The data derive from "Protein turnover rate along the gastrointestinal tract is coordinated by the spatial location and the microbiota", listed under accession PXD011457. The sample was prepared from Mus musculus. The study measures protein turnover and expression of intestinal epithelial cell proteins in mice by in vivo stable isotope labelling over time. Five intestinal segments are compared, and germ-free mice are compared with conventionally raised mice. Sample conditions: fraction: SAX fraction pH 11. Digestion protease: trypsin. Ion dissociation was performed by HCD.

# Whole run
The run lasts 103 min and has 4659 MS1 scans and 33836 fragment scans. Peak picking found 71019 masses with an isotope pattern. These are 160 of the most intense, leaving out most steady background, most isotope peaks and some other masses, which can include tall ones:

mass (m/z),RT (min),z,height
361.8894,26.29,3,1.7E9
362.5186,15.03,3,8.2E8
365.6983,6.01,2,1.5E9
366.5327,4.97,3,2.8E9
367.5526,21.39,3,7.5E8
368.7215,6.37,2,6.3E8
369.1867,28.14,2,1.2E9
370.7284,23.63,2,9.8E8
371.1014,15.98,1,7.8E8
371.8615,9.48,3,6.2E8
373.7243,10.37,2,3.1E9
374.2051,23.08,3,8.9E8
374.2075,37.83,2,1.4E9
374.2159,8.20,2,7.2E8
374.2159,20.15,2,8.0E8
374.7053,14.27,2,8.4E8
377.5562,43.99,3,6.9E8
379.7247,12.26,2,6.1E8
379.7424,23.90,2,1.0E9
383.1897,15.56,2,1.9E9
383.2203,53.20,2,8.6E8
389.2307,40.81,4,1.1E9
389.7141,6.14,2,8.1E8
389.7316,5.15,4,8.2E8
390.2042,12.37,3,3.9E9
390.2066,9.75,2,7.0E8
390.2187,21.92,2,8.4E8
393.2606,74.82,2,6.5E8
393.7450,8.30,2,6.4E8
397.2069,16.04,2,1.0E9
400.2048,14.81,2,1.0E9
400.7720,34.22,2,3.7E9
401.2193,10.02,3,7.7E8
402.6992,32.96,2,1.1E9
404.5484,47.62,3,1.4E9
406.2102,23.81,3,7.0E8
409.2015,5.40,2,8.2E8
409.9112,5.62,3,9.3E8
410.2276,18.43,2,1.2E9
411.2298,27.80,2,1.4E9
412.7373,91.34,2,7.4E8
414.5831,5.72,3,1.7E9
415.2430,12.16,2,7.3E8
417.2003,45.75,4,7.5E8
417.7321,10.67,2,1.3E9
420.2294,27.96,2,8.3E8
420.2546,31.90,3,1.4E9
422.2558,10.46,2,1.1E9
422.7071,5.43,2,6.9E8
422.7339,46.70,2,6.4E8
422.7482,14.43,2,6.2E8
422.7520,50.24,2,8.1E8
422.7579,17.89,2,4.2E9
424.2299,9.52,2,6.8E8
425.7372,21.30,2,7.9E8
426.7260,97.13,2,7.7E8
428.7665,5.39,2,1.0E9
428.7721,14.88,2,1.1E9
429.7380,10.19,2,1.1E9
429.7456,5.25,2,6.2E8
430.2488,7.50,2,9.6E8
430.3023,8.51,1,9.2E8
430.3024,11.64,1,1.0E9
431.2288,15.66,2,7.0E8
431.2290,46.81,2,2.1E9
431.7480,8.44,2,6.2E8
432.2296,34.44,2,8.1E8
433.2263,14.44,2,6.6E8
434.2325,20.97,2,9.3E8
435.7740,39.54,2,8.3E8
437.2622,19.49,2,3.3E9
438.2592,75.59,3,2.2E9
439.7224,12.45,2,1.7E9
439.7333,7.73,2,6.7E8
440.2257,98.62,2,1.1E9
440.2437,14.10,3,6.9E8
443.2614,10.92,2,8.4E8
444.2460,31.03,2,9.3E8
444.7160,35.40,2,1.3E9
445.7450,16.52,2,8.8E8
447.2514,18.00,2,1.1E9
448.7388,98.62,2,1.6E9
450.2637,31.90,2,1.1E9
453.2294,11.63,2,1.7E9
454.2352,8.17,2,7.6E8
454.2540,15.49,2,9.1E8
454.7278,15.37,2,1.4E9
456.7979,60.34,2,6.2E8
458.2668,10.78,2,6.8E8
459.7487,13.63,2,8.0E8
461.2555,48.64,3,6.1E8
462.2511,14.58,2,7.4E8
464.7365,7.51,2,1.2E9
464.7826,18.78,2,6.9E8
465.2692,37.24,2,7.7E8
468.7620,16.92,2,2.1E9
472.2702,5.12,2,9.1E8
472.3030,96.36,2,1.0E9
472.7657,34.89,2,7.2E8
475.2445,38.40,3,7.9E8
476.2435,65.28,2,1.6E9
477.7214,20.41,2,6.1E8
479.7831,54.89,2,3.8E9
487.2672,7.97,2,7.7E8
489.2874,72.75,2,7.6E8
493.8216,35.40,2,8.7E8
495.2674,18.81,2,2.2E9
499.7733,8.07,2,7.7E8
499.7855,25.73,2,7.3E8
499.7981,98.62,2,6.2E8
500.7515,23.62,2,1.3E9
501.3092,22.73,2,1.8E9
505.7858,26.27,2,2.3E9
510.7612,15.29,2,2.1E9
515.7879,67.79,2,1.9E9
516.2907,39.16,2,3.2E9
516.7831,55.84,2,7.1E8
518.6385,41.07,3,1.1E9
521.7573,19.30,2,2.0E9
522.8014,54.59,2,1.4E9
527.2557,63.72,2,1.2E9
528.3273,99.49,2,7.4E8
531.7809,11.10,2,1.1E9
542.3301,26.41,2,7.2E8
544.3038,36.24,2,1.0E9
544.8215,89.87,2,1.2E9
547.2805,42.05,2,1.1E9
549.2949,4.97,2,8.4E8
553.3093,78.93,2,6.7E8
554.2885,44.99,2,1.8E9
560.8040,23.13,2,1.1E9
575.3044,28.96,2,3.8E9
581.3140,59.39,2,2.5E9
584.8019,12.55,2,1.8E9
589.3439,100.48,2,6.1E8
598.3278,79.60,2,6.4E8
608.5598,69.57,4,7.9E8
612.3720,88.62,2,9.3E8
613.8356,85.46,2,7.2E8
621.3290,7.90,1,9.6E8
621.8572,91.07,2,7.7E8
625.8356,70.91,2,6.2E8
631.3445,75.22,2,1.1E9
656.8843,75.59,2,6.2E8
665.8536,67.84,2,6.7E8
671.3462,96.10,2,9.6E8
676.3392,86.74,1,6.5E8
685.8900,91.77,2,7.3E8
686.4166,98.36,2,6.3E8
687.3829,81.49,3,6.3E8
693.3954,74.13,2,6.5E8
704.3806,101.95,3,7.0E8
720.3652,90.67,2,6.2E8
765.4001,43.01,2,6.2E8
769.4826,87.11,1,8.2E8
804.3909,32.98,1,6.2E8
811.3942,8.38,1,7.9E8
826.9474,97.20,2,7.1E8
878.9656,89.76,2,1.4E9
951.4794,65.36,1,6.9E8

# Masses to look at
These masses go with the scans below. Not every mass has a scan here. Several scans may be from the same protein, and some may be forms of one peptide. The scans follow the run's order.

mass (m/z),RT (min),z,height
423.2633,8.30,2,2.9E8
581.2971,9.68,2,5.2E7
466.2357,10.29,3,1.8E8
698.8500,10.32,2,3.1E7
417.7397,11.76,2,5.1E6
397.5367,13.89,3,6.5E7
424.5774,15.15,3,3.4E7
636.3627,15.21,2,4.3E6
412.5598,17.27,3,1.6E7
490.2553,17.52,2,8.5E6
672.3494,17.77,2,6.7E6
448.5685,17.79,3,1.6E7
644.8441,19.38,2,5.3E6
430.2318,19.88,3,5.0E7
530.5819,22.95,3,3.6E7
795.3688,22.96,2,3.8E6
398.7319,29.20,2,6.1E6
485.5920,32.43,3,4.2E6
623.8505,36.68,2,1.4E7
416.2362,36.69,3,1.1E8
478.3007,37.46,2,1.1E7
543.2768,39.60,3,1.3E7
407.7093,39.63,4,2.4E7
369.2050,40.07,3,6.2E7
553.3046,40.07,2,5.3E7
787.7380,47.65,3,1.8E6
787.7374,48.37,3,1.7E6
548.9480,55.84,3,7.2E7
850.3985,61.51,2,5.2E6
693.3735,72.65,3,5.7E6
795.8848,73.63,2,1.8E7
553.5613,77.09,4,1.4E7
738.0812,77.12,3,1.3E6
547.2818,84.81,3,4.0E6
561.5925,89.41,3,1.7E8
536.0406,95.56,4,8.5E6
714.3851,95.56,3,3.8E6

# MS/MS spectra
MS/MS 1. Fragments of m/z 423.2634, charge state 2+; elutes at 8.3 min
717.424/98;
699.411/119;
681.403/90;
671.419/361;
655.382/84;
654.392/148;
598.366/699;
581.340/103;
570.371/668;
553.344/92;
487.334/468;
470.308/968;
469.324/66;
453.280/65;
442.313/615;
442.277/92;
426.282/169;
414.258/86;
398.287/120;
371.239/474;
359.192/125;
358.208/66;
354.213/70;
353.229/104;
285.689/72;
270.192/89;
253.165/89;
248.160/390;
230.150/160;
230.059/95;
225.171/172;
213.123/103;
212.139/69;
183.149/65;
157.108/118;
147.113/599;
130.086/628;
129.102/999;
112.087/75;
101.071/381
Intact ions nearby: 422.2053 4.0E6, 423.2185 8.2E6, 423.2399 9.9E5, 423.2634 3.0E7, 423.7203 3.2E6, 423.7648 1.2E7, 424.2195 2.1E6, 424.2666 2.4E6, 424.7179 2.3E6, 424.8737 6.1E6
Leading candidate: RLTVQTK
Est. probability: 0.99
Explained peaks: Imm-Q at 101.071 | Imm-R-NH3 at 112.087 | y1-H2O at 129.102 | y1-NH3 at 130.086 | y1 at 147.113 | y2-H2O at 230.150 | y2 at 248.160 | b2-NH3 at 253.165 | b2 at 270.192 | b3-H2O at 353.229 | b3-NH3 at 354.213 | y3-H2O at 358.208 | y3-NH3 at 359.192 | b3 at 371.239 | p-H2O++ at 414.258 | a4 at 442.313 | b4-NH3 at 453.280 | b4 at 470.308 | a5 at 570.371 | b5-NH3 at 581.340 | b5 at 598.366 | a6 at 671.419 | b6-H2O at 681.403 | b6 at 699.411

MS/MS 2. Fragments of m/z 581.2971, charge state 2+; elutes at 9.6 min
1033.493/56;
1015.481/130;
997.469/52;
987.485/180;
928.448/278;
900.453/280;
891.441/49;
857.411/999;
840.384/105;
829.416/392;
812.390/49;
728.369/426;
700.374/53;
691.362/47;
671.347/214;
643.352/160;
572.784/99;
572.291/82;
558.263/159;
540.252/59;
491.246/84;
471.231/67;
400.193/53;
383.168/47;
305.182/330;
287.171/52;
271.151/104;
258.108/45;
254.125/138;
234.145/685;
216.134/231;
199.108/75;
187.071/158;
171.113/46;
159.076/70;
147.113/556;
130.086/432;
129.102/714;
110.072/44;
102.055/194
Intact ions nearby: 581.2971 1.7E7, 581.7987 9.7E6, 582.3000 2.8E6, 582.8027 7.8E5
Leading candidate: NREASLGEASK
Est. probability: 0.99
Explained peaks: Imm-E at 102.055 | y1-H2O at 129.102 | y1-NH3 at 130.086 | y1 at 147.113 | int AS at 159.076 | int LG at 171.113 | int GE at 187.071 | y2-H2O at 216.134 | y2 at 234.145 | b2-NH3 at 254.125 | int GEA at 258.108 | b2 at 271.151 | y3-H2O at 287.171 | y3 at 305.182 | b3-NH3 at 383.168 | b3 at 400.193 | b4 at 471.231 | y5 at 491.246 | b5-H2O at 540.252 | b5 at 558.263 | p-H2O++ at 572.291 | p-NH3++ at 572.784 | a6 at 643.352 | b6 at 671.347 | y7 at 691.362 | a7 at 700.374 | b7 at 728.369 | a8 at 829.416 | b8-NH3 at 840.384 | b8 at 857.411 | y9 at 891.441 | a9 at 900.453 | b9 at 928.448 | a10 at 987.485 | b10-H2O at 997.469 | b10 at 1015.481

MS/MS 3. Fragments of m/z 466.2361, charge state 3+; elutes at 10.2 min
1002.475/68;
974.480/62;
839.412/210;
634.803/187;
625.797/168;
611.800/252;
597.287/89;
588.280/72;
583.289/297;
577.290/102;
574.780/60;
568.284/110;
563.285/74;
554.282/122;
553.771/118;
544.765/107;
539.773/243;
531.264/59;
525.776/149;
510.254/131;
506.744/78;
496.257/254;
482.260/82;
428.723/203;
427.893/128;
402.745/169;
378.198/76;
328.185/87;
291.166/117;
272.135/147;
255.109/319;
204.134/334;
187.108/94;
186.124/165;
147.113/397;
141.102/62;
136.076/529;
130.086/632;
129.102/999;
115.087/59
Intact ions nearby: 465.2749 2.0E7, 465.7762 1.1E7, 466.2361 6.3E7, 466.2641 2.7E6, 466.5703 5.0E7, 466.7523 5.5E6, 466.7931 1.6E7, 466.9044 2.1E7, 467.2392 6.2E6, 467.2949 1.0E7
Leading candidate: DRLGGRSGGYSSGK
Est. probability: 0.99
Explained peaks: y1-H2O at 129.102 | y1-NH3 at 130.086 | Imm-Y at 136.076 | y1 at 147.113 | y2-H2O at 186.124 | y2-NH3 at 187.108 | y2 at 204.134 | b2-NH3 at 255.109 | b2 at 272.135 | y3 at 291.166 | b6++ at 328.185 | y4 at 378.198 | y13+++ at 427.893 | b9++ at 428.723 | y11++ at 506.744 | b10++ at 510.254 | b11-H2O++ at 544.765 | b11++ at 553.771 | y12-H2O++ at 554.282 | y12++ at 563.285 | b12-H2O++ at 588.280 | b12++ at 597.287 | b13++ at 625.797 | b9-NH3 at 839.412 | b10-NH3 at 1002.475

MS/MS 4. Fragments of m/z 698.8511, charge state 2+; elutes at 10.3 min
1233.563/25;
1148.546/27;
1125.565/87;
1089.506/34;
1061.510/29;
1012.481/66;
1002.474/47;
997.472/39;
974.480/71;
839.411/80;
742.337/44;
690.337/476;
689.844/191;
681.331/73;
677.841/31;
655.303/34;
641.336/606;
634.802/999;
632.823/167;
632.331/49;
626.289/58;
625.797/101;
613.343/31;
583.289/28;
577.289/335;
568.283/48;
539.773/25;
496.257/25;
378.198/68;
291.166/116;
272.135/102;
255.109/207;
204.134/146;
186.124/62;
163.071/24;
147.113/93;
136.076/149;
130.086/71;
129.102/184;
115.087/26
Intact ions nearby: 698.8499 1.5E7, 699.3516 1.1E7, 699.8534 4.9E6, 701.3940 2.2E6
The same neutral mass as scan 3, at another charge and at about the same time. The peaks in common include that scan's b2, b13++, y1, y2, y3 and y4.
Leading candidate: DRLGGRSGGYSSGK
Est. probability: 0.99
Explained peaks: y1-H2O at 129.102 | y1-NH3 at 130.086 | Imm-Y at 136.076 | y1 at 147.113 | y2-H2O at 186.124 | y2 at 204.134 | b2-NH3 at 255.109 | b2 at 272.135 | y3 at 291.166 | y4 at 378.198 | b13++ at 625.797 | y13-H2O++ at 632.331 | y13-NH3++ at 632.823 | y13++ at 641.336 | y7 at 655.303 | p-H2O++ at 689.844 | p-NH3++ at 690.337 | y8 at 742.337 | b9-NH3 at 839.411 | b10-NH3 at 1002.474 | y11 at 1012.481 | b11-NH3 at 1089.506 | y12 at 1125.565 | b13-NH3 at 1233.563

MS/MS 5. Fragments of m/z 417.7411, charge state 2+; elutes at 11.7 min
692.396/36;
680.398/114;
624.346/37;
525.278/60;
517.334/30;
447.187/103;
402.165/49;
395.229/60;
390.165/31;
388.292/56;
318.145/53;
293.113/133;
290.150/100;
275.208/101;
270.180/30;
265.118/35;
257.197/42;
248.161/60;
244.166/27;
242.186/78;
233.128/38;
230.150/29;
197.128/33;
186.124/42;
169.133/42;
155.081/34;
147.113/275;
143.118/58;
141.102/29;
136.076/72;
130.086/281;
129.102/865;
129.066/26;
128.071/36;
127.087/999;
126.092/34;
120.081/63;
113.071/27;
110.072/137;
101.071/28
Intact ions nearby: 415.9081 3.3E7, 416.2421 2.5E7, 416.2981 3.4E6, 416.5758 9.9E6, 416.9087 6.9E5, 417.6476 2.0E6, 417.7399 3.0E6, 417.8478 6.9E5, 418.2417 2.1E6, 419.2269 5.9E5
Leading candidate: VMSEIKK
Est. probability: 0.95
Explained peaks: y1-H2O at 129.102 | y1-NH3 at 130.086 | y1 at 147.113 | y2-H2O at 257.197 | y2 at 275.208 | a3 at 290.150 | b3 at 318.145 | y3 at 388.292 | b4 at 447.187 | y4 at 517.334

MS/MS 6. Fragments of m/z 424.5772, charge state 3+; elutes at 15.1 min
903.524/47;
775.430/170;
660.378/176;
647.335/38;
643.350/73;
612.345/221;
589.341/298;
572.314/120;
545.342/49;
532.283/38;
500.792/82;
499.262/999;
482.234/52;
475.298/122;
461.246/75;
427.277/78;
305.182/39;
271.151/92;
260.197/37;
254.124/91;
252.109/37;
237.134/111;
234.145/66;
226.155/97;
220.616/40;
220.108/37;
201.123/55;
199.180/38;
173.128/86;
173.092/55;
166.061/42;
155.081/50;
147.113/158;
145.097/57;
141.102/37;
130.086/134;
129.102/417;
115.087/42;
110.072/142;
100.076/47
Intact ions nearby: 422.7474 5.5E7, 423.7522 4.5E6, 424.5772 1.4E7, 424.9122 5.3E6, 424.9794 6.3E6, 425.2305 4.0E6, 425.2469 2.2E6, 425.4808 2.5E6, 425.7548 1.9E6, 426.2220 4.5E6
Leading candidate: NRIDIANTRAK
Est. probability: 0.99
Explained peaks: y1-H2O at 129.102 | y1-NH3 at 130.086 | y1 at 147.113 | y2-NH3 at 201.123 | b2-NH3 at 254.124 | b2 at 271.151 | y4 at 475.298 | b4-NH3 at 482.234 | b4 at 499.262 | y5-NH3 at 572.314 | y5 at 589.341 | b5 at 612.345 | y6-NH3 at 643.350 | y6 at 660.378

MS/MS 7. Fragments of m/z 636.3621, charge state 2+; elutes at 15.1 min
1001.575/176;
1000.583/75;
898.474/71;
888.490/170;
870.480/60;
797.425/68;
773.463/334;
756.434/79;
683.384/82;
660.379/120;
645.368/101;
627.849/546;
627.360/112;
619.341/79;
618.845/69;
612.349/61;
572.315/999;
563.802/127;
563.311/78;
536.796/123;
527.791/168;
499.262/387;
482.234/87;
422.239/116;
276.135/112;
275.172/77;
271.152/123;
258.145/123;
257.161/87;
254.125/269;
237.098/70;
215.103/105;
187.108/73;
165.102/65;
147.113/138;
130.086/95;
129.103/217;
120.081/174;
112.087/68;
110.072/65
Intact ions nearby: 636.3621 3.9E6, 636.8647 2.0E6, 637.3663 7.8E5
The same neutral mass as scan 6, in a different charge state and at about the same time. Recurring here: that scan's b2, b4, b5, y1 and y6.
Leading candidate: NRIDIANTRAK
Est. probability: 0.99
Explained peaks: Imm-R-NH3 at 112.087 | y1-H2O at 129.103 | y1-NH3 at 130.086 | y1 at 147.113 | b2-NH3 at 254.125 | b2 at 271.152 | b4-NH3 at 482.234 | b4 at 499.262 | b9++ at 527.791 | b10++ at 563.311 | y5-NH3 at 572.315 | b5 at 612.349 | p-H2O++ at 627.360 | p-NH3++ at 627.849 | y6 at 660.379 | b6 at 683.384 | y7-NH3 at 756.434 | y7 at 773.463 | b7 at 797.425 | y8-H2O at 870.480 | y8 at 888.490 | b8 at 898.474 | y9 at 1001.575

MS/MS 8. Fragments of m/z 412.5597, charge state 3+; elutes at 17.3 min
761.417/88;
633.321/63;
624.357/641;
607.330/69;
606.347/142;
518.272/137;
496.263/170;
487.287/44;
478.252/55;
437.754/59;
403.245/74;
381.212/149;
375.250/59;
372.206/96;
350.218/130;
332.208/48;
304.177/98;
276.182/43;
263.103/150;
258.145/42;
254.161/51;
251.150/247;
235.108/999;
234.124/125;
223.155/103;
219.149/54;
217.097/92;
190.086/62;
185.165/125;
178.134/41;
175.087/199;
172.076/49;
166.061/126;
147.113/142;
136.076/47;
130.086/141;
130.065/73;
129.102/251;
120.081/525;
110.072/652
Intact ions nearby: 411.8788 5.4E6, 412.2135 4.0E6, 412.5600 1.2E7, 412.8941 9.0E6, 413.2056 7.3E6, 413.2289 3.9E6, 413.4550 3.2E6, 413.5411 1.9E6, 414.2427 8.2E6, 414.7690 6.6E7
Leading candidate: DFVLHPRSHK
Est. probability: 0.99
Explained peaks: Imm-H at 110.072 | Imm-F at 120.081 | y1-H2O at 129.102 | y1-NH3 at 130.086 | y1 at 147.113 | int LH-CO at 223.155 | a2 at 235.108 | int LH at 251.150 | int PR at 254.161 | b2 at 263.103 | int VLH at 350.218 | y6-H2O++ at 372.206 | y6++ at 381.212 | y7++ at 437.754 | int HPRS at 478.252 | y8++ at 487.287 | y5-H2O at 606.347 | y5-NH3 at 607.330 | y5 at 624.357 | y6 at 761.417

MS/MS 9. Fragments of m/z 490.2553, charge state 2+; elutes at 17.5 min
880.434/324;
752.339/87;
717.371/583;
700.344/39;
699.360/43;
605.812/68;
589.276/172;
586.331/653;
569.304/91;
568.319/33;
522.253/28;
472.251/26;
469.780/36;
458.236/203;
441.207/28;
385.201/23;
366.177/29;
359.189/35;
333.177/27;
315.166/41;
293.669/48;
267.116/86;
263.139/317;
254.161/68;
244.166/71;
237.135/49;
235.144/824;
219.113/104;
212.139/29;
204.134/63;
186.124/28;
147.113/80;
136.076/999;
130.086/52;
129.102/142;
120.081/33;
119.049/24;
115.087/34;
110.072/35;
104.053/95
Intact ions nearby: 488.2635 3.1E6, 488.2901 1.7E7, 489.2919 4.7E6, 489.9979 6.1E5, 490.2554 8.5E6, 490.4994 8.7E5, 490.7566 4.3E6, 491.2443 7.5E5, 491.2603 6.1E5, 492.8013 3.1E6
Leading candidate: VYMPREGK
Est. probability: 0.99
Explained peaks: Imm-M at 104.053 | y1-H2O at 129.102 | y1-NH3 at 130.086 | Imm-Y at 136.076 | y1 at 147.113 | y2-H2O at 186.124 | y2 at 204.134 | a2 at 235.144 | int PR at 254.161 | b2 at 263.139 | y5++ at 293.669 | y3-H2O at 315.166 | y3 at 333.177 | y6++ at 359.189 | int MPR at 385.201 | y4-NH3 at 472.251 | y5-H2O at 568.319 | y5-NH3 at 569.304 | y5 at 586.331 | y6-H2O at 699.360 | y6-NH3 at 700.344 | y6 at 717.371 | y7 at 880.434

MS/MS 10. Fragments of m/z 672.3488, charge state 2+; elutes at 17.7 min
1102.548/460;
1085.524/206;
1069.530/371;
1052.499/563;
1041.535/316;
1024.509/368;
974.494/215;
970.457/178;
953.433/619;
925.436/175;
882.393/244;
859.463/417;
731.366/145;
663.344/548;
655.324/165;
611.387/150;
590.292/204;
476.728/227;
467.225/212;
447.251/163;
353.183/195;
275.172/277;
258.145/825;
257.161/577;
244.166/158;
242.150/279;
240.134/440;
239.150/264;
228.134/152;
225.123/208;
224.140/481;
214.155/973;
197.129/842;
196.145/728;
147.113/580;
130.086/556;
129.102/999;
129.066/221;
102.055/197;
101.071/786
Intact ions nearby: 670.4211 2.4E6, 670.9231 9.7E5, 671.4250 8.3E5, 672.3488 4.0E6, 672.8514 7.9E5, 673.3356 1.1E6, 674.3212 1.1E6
Leading candidate: QLQDEREAVQK
Est. probability: 0.99
Explained peaks: a1 at 101.071 | Imm-E at 102.055 | y1-H2O at 129.102 | y1-NH3 at 130.086 | y1 at 147.113 | a2 at 214.155 | b2-H2O at 224.140 | b2-NH3 at 225.123 | int VQ at 228.134 | b2 at 242.150 | y2-H2O at 257.161 | y2-NH3 at 258.145 | y2 at 275.172 | b3-NH3 at 353.183 | b4-H2O at 467.225 | b8-H2O++ at 476.728 | b10-H2O++ at 590.292 | p-H2O++ at 663.344 | y7 at 859.463 | b7-NH3 at 882.393 | b8-NH3 at 953.433 | b8 at 970.457 | y8 at 974.494 | a9 at 1041.535 | b9-NH3 at 1052.499 | b9 at 1069.530 | y9-NH3 at 1085.524 | y9 at 1102.548

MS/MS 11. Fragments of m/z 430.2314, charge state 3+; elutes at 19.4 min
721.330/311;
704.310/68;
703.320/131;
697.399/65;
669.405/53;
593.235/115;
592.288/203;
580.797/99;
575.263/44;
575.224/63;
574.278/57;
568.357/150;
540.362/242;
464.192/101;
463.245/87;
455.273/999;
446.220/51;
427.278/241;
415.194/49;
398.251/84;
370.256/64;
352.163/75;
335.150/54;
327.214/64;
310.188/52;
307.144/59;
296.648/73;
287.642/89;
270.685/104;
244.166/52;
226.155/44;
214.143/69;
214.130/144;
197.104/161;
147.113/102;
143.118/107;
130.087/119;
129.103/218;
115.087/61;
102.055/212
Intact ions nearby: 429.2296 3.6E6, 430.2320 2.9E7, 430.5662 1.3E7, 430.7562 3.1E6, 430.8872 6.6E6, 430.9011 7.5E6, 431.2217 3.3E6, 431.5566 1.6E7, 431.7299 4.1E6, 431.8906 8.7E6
Leading candidate: GRLAGIEERC[+57.0215]K
Est. probability: 0.99
Explained peaks: Imm-E at 102.055 | y1-H2O at 129.103 | y1-NH3 at 130.087 | y1 at 147.113 | b2-NH3 at 197.104 | b2 at 214.130 | y4-H2O++ at 287.642 | y4++ at 296.648 | y2 at 307.144 | b3-NH3 at 310.188 | b3 at 327.214 | y5-H2O++ at 352.163 | a4 at 370.256 | b4 at 398.251 | int EER at 415.194 | a5 at 427.278 | y7++ at 446.220 | b5 at 455.273 | y3 at 463.245 | a6 at 540.362 | b6 at 568.357 | y4-H2O at 574.278 | int EERC[+57.0215] at 575.224 | y4-NH3 at 575.263 | y4 at 592.288 | a7 at 669.405 | b7 at 697.399 | y5-H2O at 703.320 | y5-NH3 at 704.310 | y5 at 721.330

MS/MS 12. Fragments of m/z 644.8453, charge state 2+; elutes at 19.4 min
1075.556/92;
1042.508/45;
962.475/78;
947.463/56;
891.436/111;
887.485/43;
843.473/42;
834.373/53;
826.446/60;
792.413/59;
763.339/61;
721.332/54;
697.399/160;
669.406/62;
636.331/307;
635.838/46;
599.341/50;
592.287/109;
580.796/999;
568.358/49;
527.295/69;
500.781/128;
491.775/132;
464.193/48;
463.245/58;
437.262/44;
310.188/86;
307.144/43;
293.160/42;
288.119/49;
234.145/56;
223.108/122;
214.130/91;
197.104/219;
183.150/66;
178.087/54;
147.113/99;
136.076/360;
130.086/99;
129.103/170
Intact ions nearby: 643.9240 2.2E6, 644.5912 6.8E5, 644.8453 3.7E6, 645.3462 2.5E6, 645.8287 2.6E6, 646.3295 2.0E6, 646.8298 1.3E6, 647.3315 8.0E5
The same neutral mass as scan 11, at another charge and at about the same time. Shared peaks include scan 11's b2, b6, b7, y1, y2, y3, y4 and y5.
Leading candidate: GRLAGIEERC[+57.0215]K
Est. probability: 0.99
Explained peaks: y1-H2O at 129.103 | y1-NH3 at 130.086 | y1 at 147.113 | b2-NH3 at 197.104 | b2 at 214.130 | y2 at 307.144 | b3-NH3 at 310.188 | b5-H2O at 437.262 | y3 at 463.245 | b9++ at 491.775 | b6 at 568.358 | y4 at 592.287 | p-H2O++ at 635.838 | p-NH3++ at 636.331 | a7 at 669.406 | b7 at 697.399 | y5 at 721.332 | b8 at 826.446 | y7 at 891.436 | y8 at 962.475 | y9 at 1075.556

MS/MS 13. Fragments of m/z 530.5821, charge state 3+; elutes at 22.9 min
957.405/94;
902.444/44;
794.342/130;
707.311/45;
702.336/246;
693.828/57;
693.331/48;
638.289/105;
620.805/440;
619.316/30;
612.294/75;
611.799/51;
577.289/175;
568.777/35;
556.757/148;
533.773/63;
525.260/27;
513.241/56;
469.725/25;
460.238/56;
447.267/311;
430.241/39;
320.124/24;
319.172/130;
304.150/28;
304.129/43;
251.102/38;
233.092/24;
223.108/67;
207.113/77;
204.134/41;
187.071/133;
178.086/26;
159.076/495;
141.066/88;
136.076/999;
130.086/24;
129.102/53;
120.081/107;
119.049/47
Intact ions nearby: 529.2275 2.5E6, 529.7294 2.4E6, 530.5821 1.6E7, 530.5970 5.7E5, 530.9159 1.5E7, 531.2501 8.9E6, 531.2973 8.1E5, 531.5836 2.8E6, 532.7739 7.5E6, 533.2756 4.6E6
Leading candidate: DAYSSFGSRGDSRGK
Est. probability: 0.99
Explained peaks: Imm-F at 120.081 | y1-H2O at 129.102 | y1-NH3 at 130.086 | Imm-Y at 136.076 | a2 at 159.076 | b2 at 187.071 | y2 at 204.134 | int YS-CO at 223.108 | int YS-H2O at 233.092 | int YS at 251.102 | y4-NH3 at 430.241 | y4 at 447.267 | y9++ at 460.238 | y10-NH3++ at 525.260 | y10++ at 533.773 | y11-NH3++ at 568.777 | y11++ at 577.289 | y12-H2O++ at 611.799 | y12-NH3++ at 612.294 | y6 at 619.316 | y12++ at 620.805 | y13-H2O++ at 693.331 | y13-NH3++ at 693.828 | y13++ at 702.336 | y9-NH3 at 902.444

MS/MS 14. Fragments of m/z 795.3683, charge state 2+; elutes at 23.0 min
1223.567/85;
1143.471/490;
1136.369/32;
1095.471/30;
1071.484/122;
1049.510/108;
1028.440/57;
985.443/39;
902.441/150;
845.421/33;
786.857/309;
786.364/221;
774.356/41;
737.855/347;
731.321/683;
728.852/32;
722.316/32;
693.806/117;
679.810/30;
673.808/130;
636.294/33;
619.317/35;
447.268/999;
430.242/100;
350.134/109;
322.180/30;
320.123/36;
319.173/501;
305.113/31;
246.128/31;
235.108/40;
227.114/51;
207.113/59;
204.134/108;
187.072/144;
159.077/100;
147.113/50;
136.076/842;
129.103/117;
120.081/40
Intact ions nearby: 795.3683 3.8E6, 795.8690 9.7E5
Same neutral mass as scan 13, at another charge and at about the same time. Recurring here: that scan's b2, y2, y4 and y6.
Leading candidate: DAYSSFGSRGDSRGK
Est. probability: 0.99
Explained peaks: Imm-F at 120.081 | y1-H2O at 129.103 | Imm-Y at 136.076 | y1 at 147.113 | a2 at 159.077 | b2 at 187.072 | y2 at 204.134 | int AY-CO at 207.113 | int AY at 235.108 | b3 at 350.134 | y4-NH3 at 430.242 | y4 at 447.268 | y6 at 619.317 | b13++ at 693.806 | b14++ at 722.316 | y14-H2O++ at 728.852 | y14++ at 737.855 | p-H2O++ at 786.364 | p-NH3++ at 786.857 | y8-NH3 at 845.421 | y9-NH3 at 902.441 | b10 at 1028.440 | y10-NH3 at 1049.510 | b11 at 1143.471 | y12-NH3 at 1223.567

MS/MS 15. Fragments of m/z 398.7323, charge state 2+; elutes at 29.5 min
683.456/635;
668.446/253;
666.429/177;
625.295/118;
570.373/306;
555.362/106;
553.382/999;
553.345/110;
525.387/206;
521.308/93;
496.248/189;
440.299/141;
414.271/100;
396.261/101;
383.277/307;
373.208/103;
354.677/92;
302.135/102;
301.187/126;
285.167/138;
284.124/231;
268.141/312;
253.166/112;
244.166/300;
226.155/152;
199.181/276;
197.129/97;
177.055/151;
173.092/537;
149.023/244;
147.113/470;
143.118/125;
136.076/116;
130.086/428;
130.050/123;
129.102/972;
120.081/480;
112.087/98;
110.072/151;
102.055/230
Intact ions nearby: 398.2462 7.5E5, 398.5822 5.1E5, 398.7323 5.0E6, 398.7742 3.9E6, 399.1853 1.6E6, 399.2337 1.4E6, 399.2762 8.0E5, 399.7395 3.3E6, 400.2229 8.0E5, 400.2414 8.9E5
Leading candidate: KPTEPPK
Est. probability: 0.45
Runners-up: GSPLPTPK 0.05
Different peptides fit this precursor.
Explained peaks, assuming the first: Imm-E at 102.055 | y1-H2O at 129.102 | y1-NH3 at 130.086 | y1 at 147.113 | b2 at 226.155 | y2 at 244.166

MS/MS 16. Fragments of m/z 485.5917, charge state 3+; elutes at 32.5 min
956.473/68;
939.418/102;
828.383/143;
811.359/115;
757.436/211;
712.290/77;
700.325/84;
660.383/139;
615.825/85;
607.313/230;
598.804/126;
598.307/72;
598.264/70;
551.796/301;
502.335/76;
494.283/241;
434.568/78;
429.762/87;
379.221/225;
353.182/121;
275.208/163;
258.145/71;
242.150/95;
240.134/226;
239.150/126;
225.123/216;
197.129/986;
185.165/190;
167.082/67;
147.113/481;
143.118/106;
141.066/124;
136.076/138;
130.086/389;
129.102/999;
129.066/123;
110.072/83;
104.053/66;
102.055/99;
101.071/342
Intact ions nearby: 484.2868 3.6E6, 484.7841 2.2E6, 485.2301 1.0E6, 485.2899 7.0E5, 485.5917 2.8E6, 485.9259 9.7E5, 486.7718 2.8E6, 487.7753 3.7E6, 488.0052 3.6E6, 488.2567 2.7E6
Leading candidate: [-17.0265]-QLQDEREAVQKK
Est. probability: 0.99
Explained peaks: Imm-Q at 101.071 | Imm-E at 102.055 | y1-H2O at 129.102 | y1-NH3 at 130.086 | y1 at 147.113 | a2 at 197.129 | b2 at 225.123 | int LQ at 242.150 | y2 at 275.208 | b3 at 353.182 | y7++ at 429.762 | y8++ at 494.283 | y4 at 502.335 | y9++ at 551.796 | y10-NH3++ at 607.313 | y10++ at 615.825

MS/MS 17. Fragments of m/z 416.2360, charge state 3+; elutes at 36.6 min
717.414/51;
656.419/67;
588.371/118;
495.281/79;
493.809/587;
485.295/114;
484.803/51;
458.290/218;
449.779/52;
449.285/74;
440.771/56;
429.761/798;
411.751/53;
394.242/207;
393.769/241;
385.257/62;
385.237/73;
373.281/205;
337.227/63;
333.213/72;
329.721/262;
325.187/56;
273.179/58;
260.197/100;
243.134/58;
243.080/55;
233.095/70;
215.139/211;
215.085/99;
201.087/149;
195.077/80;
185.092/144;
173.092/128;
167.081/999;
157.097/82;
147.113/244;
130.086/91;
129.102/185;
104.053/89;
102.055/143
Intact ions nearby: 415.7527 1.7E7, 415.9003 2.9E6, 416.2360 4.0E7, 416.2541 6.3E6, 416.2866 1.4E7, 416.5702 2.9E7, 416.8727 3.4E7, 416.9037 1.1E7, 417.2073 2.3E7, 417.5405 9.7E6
Leading candidate: EMAELTRLRK
Est. probability: 0.99
Explained peaks: a1 at 102.055 | Imm-M at 104.053 | y1-H2O at 129.102 | y1-NH3 at 130.086 | y1 at 147.113 | a2 at 233.095 | b2-H2O at 243.080 | y5++ at 337.227 | y6-NH3++ at 385.257 | y6++ at 393.769 | y7-H2O++ at 449.285 | y7-NH3++ at 449.779 | y7++ at 458.290 | y8-H2O++ at 484.803 | y8-NH3++ at 485.295 | y8++ at 493.809 | y5-NH3 at 656.419

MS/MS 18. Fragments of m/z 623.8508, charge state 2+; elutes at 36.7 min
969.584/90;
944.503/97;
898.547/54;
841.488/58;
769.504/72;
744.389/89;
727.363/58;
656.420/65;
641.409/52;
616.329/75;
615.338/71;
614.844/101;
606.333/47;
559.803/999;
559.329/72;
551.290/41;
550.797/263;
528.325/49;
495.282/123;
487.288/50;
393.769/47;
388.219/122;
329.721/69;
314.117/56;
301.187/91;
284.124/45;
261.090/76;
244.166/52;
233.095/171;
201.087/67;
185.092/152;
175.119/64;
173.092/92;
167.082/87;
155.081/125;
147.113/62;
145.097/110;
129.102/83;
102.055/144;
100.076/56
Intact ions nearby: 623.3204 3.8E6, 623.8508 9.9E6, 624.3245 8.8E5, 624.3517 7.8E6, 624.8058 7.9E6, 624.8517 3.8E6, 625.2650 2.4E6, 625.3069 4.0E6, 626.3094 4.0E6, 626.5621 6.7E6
Leading candidate: EMAELTRLRK
Est. probability: 0.99
Explained peaks: a1 at 102.055 | y1-H2O at 129.102 | y1 at 147.113 | a2 at 233.095 | b2 at 261.090 | b3-H2O at 314.117 | y6++ at 393.769 | b9++ at 550.797 | y9++ at 559.329 | p-H2O++ at 614.844 | p-NH3++ at 615.338 | y5-NH3 at 656.420 | y6-NH3 at 769.504 | y7-NH3 at 898.547 | y8-NH3 at 969.584

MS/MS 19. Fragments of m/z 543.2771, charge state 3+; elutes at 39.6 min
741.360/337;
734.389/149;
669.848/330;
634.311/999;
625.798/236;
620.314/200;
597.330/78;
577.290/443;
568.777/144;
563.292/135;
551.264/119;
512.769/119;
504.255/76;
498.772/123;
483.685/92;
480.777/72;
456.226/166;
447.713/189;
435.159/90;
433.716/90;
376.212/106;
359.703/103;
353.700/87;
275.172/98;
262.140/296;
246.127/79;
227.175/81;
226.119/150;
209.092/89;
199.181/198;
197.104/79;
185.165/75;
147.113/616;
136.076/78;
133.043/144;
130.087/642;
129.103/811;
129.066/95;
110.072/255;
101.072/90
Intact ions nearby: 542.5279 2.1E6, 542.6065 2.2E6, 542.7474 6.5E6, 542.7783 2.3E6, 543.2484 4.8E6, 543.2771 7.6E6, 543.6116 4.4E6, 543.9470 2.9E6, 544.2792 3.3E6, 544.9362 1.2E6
Leading candidate: GRMRIHC[+57.0215]LENVDK
Est. probability: 0.99
Explained peaks: Imm-H at 110.072 | y1-H2O at 129.103 | y1-NH3 at 130.087 | Imm-C(cam) at 133.043 | y1 at 147.113 | b2-NH3 at 197.104 | y2 at 262.140 | b6++ at 376.212 | b7-NH3++ at 447.713 | b7++ at 456.226 | b8-NH3++ at 504.255 | b8++ at 512.769 | b9-NH3++ at 568.777 | b9++ at 577.290 | b5-NH3 at 597.330 | b10-NH3++ at 625.798 | b10++ at 634.311 | b6-NH3 at 734.389 | b12++ at 741.360

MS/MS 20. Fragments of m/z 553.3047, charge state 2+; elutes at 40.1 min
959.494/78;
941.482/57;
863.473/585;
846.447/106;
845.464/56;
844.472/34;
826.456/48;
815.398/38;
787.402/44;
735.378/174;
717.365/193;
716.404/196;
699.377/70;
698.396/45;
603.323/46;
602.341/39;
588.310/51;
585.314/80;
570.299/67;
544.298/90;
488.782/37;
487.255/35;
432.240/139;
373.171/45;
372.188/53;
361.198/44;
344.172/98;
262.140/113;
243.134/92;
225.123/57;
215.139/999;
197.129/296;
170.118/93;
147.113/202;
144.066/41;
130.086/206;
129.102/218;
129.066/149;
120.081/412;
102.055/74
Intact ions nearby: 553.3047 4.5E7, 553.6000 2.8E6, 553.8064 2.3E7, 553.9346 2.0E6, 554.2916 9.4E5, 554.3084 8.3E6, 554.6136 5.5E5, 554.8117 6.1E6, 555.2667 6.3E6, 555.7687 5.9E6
Leading candidate: EIFGRIQDK
Est. probability: 0.99
Explained peaks: a1 at 102.055 | Imm-F at 120.081 | y1-H2O at 129.102 | y1-NH3 at 130.086 | y1 at 147.113 | a2 at 215.139 | b2-H2O at 225.123 | b2 at 243.134 | y2 at 262.140 | int FGR at 361.198 | b3-H2O at 372.188 | y3-NH3 at 373.171 | y7++ at 432.240 | y8++ at 488.782 | p-H2O++ at 544.298 | b5-H2O at 585.314 | b5 at 603.323 | b6-H2O at 698.396 | b6-NH3 at 699.377 | b6 at 716.404 | b7-H2O at 826.456 | b7 at 844.472 | y7-H2O at 845.464 | y7-NH3 at 846.447 | y7 at 863.473 | b8-H2O at 941.482 | b8 at 959.494

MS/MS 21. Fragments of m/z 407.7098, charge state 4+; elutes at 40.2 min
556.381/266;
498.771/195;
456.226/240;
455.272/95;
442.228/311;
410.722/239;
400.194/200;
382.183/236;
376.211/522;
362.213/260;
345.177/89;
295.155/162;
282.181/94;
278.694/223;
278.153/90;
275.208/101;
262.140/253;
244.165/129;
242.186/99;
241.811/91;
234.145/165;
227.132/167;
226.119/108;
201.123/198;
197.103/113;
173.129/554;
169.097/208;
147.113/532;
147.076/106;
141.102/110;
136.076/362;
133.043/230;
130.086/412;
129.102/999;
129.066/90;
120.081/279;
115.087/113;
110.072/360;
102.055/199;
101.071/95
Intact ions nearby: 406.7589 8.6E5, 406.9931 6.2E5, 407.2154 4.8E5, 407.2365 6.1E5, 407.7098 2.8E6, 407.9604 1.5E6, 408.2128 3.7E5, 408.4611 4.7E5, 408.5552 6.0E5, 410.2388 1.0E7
Same neutral mass as scan 19, at another charge. The peaks in common include scan 19's b6++, b7++, y1 and y2.
Leading candidate: GRMRIHC[+57.0215]LENVDK
Est. probability: 0.90
Explained peaks: Imm-E at 102.055 | Imm-H at 110.072 | y1-H2O at 129.102 | y1-NH3 at 130.086 | Imm-C(cam) at 133.043 | y1 at 147.113 | b2-NH3 at 197.103 | y2 at 262.140 | b6++ at 376.211 | b7++ at 456.226

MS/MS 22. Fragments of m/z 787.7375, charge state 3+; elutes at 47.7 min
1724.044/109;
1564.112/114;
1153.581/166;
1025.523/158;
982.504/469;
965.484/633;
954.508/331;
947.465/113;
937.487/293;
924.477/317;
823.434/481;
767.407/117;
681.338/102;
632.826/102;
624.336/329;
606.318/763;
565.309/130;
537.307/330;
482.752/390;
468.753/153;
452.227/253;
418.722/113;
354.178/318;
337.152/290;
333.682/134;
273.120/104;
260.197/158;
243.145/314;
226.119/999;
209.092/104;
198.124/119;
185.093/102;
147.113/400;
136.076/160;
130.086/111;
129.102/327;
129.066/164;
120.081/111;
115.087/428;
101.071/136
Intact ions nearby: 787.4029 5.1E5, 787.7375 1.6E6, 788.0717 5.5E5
Leading candidate: QPSRITNGQPQQTTGAASGGYIK picked at isotope +1
Est. probability: 0.90
Explained peaks: a1 at 101.071 | int GA at 129.066 | y1-H2O at 129.102 | y1-NH3 at 130.086 | Imm-Y at 136.076 | y1 at 147.113 | int PS at 185.093 | a2 at 198.124 | b2-NH3 at 209.092 | b2 at 226.119 | y2 at 260.197 | int TNG at 273.120 | b6-NH3++ at 333.682 | int QPQ at 354.178 | b8-H2O++ at 418.722 | b4-NH3 at 452.227 | b9-H2O++ at 482.752 | y5 at 537.307 | b5-NH3 at 565.309 | y6-H2O at 606.318 | y6 at 624.336 | y14-NH3++ at 681.338 | y9 at 823.434 | y10 at 924.477 | y19-H2O++ at 937.487 | a9 at 954.508 | b9-NH3 at 965.484 | b9 at 982.504 | y11 at 1025.523 | y12 at 1153.581

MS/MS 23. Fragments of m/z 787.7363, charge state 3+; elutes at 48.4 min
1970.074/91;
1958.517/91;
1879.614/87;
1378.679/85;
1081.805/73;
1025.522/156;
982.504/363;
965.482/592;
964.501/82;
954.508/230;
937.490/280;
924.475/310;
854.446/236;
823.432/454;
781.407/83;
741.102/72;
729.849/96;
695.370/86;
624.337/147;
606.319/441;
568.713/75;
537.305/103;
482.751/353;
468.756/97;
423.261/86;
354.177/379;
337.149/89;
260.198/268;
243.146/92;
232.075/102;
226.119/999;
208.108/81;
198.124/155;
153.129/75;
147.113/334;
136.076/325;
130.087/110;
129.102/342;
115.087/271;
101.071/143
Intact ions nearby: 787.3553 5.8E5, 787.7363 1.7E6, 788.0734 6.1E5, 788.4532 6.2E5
Leading candidate: QPSRITNGQPQQTTGAASGGYIK picked at isotope +1
Est. probability: 0.98
Explained peaks: a1 at 101.071 | y1-H2O at 129.102 | y1-NH3 at 130.087 | Imm-Y at 136.076 | y1 at 147.113 | a2 at 198.124 | b2-H2O at 208.108 | b2 at 226.119 | y2 at 260.198 | int QPQ at 354.177 | y3 at 423.261 | b9-H2O++ at 482.751 | y5 at 537.305 | y6-H2O at 606.319 | y6 at 624.337 | y7 at 695.370 | p-H2O+++ at 781.407 | y9 at 823.432 | b8 at 854.446 | y10 at 924.475 | y19-H2O++ at 937.490 | a9 at 954.508 | b9-H2O at 964.501 | b9-NH3 at 965.482 | b9 at 982.504 | y11 at 1025.522 | y14 at 1378.679

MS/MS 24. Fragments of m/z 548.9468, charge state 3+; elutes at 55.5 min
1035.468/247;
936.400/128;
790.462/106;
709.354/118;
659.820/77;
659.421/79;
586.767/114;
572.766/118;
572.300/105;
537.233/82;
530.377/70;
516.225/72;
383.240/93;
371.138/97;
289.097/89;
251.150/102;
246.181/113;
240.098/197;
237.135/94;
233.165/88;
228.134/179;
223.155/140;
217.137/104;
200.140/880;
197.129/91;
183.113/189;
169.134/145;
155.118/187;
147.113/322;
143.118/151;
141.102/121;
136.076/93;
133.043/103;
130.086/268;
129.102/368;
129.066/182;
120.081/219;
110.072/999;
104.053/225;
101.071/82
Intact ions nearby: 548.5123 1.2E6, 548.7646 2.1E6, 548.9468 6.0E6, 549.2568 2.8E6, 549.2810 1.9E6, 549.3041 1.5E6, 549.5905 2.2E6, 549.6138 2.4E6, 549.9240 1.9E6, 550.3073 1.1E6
Leading candidate: [-17.0265]-QQMLENQMEVRKK
Est. probability: 0.95
Explained peaks: Imm-Q at 101.071 | Imm-M at 104.053 | y1-H2O at 129.102 | y1-NH3 at 130.086 | y1 at 147.113 | b2 at 240.098 | b3 at 371.138 | y4 at 530.377 | y9-H2O++ at 572.300 | y5 at 659.421 | y6 at 790.462

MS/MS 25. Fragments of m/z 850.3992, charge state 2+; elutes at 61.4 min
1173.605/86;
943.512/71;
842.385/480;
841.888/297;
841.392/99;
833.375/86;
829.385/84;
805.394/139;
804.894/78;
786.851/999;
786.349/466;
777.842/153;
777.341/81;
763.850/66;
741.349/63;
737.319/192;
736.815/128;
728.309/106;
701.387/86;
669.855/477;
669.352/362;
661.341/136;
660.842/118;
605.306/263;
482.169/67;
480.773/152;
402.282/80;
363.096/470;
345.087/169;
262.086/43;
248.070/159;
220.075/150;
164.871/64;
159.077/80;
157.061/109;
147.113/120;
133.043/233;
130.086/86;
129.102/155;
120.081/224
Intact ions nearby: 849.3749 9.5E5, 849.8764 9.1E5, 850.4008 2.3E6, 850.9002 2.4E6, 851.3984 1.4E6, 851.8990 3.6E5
Leading candidate: C[+57.0215]SDFTEEIC[+57.0215]RRVK
Est. probability: 0.90
Explained peaks: Imm-F at 120.081 | y1-H2O at 129.102 | y1-NH3 at 130.086 | a1 at 133.043 | y1 at 147.113 | a2 at 220.075 | b2 at 248.070 | b3-H2O at 345.087 | b3 at 363.096 | y3 at 402.282 | y7++ at 480.773 | y10-NH3++ at 660.842 | y10-NH3++ isotope at 661.341 | y10++ at 669.352 | y10++ isotope at 669.855 | y5-NH3 at 701.387 | b12++ at 777.341 | p-H2O++ at 841.392 | p-NH3++ at 841.888 | p-NH3++ isotope at 842.385 | y7-NH3 at 943.512 | y9-NH3 at 1173.605

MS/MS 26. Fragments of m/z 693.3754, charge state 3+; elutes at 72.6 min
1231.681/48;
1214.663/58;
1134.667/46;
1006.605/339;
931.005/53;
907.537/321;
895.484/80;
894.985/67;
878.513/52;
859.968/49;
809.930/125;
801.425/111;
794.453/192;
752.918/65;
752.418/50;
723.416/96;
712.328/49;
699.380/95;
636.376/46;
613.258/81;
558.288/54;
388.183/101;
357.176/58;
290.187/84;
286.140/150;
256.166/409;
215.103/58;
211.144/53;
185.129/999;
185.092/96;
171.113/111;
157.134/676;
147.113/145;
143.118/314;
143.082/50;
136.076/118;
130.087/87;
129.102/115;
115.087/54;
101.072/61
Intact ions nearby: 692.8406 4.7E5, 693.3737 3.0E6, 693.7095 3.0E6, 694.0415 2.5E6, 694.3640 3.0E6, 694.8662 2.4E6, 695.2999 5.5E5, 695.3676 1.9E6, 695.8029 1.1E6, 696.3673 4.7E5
Leading candidate: LAAVD[+57.0215]ATMNQVLASRYGIK
Est. probability: 0.20
Runners-up: LAAVDATM[+57.0215]NQVLASRYGIK 0.15
These differ only in where the modification sits.
Explained peaks, assuming the first: Imm-Q at 101.072 | int AA-CO at 115.087 | y1-H2O at 129.102 | y1-NH3 at 130.087 | Imm-Y at 136.076 | int AA at 143.082 | int AV-CO at 143.118 | y1 at 147.113 | a2 at 157.134 | int AV at 171.113 | b2 at 185.129 | b3 at 256.166 | y6 at 723.416 | y7 at 794.453 | y8 at 907.537 | y9 at 1006.605 | y10 at 1134.667 | y11-NH3 at 1231.681

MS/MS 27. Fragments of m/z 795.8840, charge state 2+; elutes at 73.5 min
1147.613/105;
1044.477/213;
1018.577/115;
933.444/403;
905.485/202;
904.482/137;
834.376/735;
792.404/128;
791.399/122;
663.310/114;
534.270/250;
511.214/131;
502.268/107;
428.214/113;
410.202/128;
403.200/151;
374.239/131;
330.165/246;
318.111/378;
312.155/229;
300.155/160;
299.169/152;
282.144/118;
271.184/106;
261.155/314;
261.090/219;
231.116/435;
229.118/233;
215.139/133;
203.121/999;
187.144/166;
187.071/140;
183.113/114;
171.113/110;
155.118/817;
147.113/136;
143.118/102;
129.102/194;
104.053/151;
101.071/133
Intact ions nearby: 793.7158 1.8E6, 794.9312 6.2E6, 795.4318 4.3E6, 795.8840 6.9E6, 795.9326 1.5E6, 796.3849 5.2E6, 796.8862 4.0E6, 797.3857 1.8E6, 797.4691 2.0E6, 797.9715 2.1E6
Leading candidate: VMEGLQVGNEC[+57.0215]LNK
Est. probability: 0.99
Explained peaks: Imm-Q at 101.071 | Imm-M at 104.053 | y1-H2O at 129.102 | int GL-CO at 143.118 | y1 at 147.113 | int GL at 171.113 | int EG at 187.071 | a2 at 203.121 | b2 at 231.116 | int ME at 261.090 | y2 at 261.155 | int EGL-H2O at 282.144 | int GLQ at 299.169 | int EGL at 300.155 | int MEG at 318.111 | y3 at 374.239 | int EGLQ at 428.214 | y4 at 534.270 | y5 at 663.310 | y7 at 834.376 | y8 at 933.444 | y9-NH3 at 1044.477

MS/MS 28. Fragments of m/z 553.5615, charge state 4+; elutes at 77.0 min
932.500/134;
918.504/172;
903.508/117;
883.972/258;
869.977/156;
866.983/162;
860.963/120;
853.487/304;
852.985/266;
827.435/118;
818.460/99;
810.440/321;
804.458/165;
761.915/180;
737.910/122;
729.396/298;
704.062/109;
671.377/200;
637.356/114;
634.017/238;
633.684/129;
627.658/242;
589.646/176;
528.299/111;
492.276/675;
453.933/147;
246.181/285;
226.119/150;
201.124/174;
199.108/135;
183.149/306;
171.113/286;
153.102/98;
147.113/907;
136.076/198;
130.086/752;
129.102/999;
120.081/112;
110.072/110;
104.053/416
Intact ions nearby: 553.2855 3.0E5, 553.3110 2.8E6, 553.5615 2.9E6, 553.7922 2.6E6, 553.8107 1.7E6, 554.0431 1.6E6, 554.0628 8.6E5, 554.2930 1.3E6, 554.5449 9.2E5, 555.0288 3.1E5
Leading candidate: TPINRNQLTQNRGLGGIMVK picked at isotope +1
Est. probability: 0.90
Explained peaks: Imm-M at 104.053 | y1-H2O at 129.102 | y1-NH3 at 130.086 | y1 at 147.113 | a2 at 171.113 | b2 at 199.108 | y2 at 246.181 | y17+++ at 633.684 | y17+++ isotope at 634.017 | y12++ at 637.356 | y18+++ at 671.377 | b16++ at 860.963

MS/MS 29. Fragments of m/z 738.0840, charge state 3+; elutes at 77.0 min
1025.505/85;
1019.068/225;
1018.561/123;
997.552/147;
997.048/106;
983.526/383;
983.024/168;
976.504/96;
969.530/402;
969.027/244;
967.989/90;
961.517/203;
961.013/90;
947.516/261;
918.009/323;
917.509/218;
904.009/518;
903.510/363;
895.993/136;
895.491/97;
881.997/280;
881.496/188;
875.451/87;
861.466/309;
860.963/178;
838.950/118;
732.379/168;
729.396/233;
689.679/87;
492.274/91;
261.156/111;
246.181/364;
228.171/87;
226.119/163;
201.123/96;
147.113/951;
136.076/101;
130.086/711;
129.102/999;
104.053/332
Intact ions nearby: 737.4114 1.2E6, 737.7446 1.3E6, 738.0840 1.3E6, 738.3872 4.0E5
Leading candidate: TPINRNQLTQNRGLGGIMVK picked at isotope +2
Est. probability: 0.60
Explained peaks: Imm-M at 104.053 | y1-H2O at 129.102 | y1-NH3 at 130.086 | y1 at 147.113 | y2-H2O at 228.171 | y2 at 246.181 | b16++ at 860.963 | b16++ isotope at 861.466 | b17++ at 917.509 | b17++ isotope at 918.009 | b18++ at 983.024 | b18++ isotope at 983.526 | y18-H2O++ at 997.552

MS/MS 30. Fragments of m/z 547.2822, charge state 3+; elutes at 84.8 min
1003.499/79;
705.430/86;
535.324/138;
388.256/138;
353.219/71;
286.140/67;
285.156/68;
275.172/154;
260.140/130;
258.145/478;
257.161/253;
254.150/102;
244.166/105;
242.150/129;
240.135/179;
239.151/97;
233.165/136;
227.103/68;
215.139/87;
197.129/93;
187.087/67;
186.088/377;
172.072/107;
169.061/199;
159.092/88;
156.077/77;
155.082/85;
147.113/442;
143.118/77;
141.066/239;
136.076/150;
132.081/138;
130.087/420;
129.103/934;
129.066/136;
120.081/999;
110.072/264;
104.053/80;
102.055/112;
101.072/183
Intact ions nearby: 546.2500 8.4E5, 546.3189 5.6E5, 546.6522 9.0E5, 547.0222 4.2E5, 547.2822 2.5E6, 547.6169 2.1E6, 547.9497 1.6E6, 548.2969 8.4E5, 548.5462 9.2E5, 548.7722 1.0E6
Leading candidate: ANIMRM[+15.9949]SDGLFLQK
Est. probability: 0.45
Runners-up: ANIM[+15.9949]RMSDGLFLQK 0.45
These differ only in where the modification sits.
Explained peaks, assuming the first: Imm-Q at 101.072 | Imm-M at 104.053 | Imm-F at 120.081 | y1-H2O at 129.103 | y1-NH3 at 130.087 | y1 at 147.113 | b2-NH3 at 169.061 | b2 at 186.088 | int LQ at 242.150 | y2-H2O at 257.161 | y2-NH3 at 258.145 | y2 at 275.172 | int DGL at 286.140 | y6++ at 353.219 | y3 at 388.256 | y4 at 535.324 | y6 at 705.430

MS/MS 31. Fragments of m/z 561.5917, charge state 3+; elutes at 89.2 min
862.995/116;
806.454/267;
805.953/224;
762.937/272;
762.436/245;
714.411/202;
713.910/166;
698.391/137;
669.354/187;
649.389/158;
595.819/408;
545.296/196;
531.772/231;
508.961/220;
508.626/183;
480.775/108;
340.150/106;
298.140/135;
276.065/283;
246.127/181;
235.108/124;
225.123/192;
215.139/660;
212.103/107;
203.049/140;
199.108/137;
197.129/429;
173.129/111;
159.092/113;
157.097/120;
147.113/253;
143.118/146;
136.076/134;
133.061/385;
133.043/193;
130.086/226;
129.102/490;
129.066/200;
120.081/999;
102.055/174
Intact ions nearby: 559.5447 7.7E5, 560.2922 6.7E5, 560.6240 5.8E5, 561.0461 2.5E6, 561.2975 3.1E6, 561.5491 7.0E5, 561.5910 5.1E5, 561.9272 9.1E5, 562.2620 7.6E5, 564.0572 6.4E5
Leading candidate: C[+39.9949]SDFTEEIC[+57.0215]RRVK
Est. probability: 0.40
Explained peaks: Imm-E at 102.055 | Imm-F at 120.081 | y1-H2O at 129.102 | y1-NH3 at 130.086 | Imm-C(cam) at 133.043 | y1 at 147.113 | a2 at 203.049 | y7++ at 480.775 | y8++ at 545.296 | y9++ at 595.819 | y10++ at 669.354

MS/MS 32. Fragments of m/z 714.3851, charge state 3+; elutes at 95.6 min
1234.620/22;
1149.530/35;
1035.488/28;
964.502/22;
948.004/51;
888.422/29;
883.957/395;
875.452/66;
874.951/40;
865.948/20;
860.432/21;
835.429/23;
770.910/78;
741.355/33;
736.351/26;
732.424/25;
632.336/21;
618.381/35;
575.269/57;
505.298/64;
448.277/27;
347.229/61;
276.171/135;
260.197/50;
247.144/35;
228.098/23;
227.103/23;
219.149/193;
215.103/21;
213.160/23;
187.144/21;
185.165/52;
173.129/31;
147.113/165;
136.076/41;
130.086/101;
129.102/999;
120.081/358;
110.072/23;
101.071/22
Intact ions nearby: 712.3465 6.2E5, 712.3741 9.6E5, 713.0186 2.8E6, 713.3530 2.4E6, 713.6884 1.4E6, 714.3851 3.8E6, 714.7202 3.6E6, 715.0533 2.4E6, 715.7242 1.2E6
Leading candidate: VFKPETREQFFNLGTSIK
Est. probability: 0.99
Explained peaks: Imm-Q at 101.071 | Imm-F at 120.081 | y1-H2O at 129.102 | y1-NH3 at 130.086 | y1 at 147.113 | a2 at 219.149 | int PE at 227.103 | b2 at 247.144 | y2 at 260.197 | int FK at 276.171 | y3 at 347.229 | y4 at 448.277 | y5 at 505.298 | y6 at 618.381 | y16+++ at 632.336 | y7 at 732.424 | int PETREQ at 741.355 | y13++ at 770.910 | y14++ at 835.429 | y15-H2O++ at 874.951 | y15-NH3++ at 875.452 | y15++ at 883.957 | y16++ at 948.004

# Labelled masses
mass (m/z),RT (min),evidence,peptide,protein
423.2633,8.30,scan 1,RLTVQTK,Sptbn1
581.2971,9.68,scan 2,NREASLGEASK,Sptbn1
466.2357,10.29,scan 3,DRLGGRSGGYSSGK,Pdia6
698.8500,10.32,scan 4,DRLGGRSGGYSSGK,Pdia6
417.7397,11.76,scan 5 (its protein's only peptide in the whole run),VMSEIKK,Rsbn1l (rests on one peptide)
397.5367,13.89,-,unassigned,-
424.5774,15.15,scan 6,NRIDIANTRAK,Snap23
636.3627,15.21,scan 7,NRIDIANTRAK,Snap23
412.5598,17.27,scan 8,DFVLHPRSHK,Nedd4
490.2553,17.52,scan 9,VYMPREGK,Sptbn1
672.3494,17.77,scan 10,QLQDEREAVQK,a variant or close relative of Sptbn1
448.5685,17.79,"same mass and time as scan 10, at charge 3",QLQDEREAVQK,a variant or close relative of Sptbn1
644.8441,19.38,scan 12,GRLAGIEERC[+57.0215]K,Sptbn1
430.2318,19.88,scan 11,GRLAGIEERC[+57.0215]K,Sptbn1
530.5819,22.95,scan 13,DAYSSFGSRGDSRGK,Ddx3x
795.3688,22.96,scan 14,DAYSSFGSRGDSRGK,Ddx3x
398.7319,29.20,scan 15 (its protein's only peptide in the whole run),KPTEPPK (only a guess),"Fam193a, if the peptide is right (rests on one peptide)"
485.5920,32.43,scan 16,[-17.0265]-QLQDEREAVQKK,a variant or close relative of Sptbn1
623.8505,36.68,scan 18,EMAELTRLRK,Sptbn1
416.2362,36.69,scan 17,EMAELTRLRK,Sptbn1
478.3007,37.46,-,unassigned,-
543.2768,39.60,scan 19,GRMRIHC[+57.0215]LENVDK,Sptbn1
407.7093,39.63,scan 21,GRMRIHC[+57.0215]LENVDK,Sptbn1
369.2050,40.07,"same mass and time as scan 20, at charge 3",EIFGRIQDK,Sptbn1
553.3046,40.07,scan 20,EIFGRIQDK,Sptbn1
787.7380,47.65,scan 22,QPSRITNGQPQQTTGAASGGYIK picked at isotope +1,Snap23
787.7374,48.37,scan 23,QPSRITNGQPQQTTGAASGGYIK picked at isotope +1,Snap23
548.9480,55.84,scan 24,[-17.0265]-QQMLENQMEVRKK,Sptbn1
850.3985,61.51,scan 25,C[+57.0215]SDFTEEIC[+57.0215]RRVK,Idh3a
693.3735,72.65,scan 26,LAAVD[+57.0215]ATMNQVLASRYGIK (only a guess),"a variant or close relative of Pdia6, if the peptide is right"
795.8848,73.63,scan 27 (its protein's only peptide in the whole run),VMEGLQVGNEC[+57.0215]LNK,Chmp6 (rests on one peptide)
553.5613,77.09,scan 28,TPINRNQLTQNRGLGGIMVK picked at isotope +1,Mta2
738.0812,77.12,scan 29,TPINRNQLTQNRGLGGIMVK picked at isotope +2 (uncertain),"Mta2, if the peptide is right"
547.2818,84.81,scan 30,ANIMRM[+15.9949]SDGLFLQK (site uncertain),Idh3a
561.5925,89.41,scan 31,C[+39.9949]SDFTEEIC[+57.0215]RRVK (only a guess),"Idh3a, if the peptide is right"
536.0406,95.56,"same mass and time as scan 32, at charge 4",VFKPETREQFFNLGTSIK,Hsd3b3
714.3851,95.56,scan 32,VFKPETREQFFNLGTSIK,Hsd3b3

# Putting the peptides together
- Scans 1, 2, 9, 10, 11, 12, 16, 17, 18, 19, 20, 21 and 24: 10 peptides of Spectrin beta chain, non-erythrocytic 1 (Sptbn1, Q62261) or of its close relatives.
- Scans 6, 7, 22 and 23: 2 peptides of Synaptosomal-associated protein 23 (Snap23, O09044). These scans cover residues 118-140 and 195-205 of its 210 residues.
- Scans 25 and 30: 2 peptides of Isocitrate dehydrogenase [NAD] subunit alpha, mitochondrial (Idh3a, Q9D6R2). These scans cover residues 201-214 and 351-363 of its 366 residues. Scan 31 may belong here too.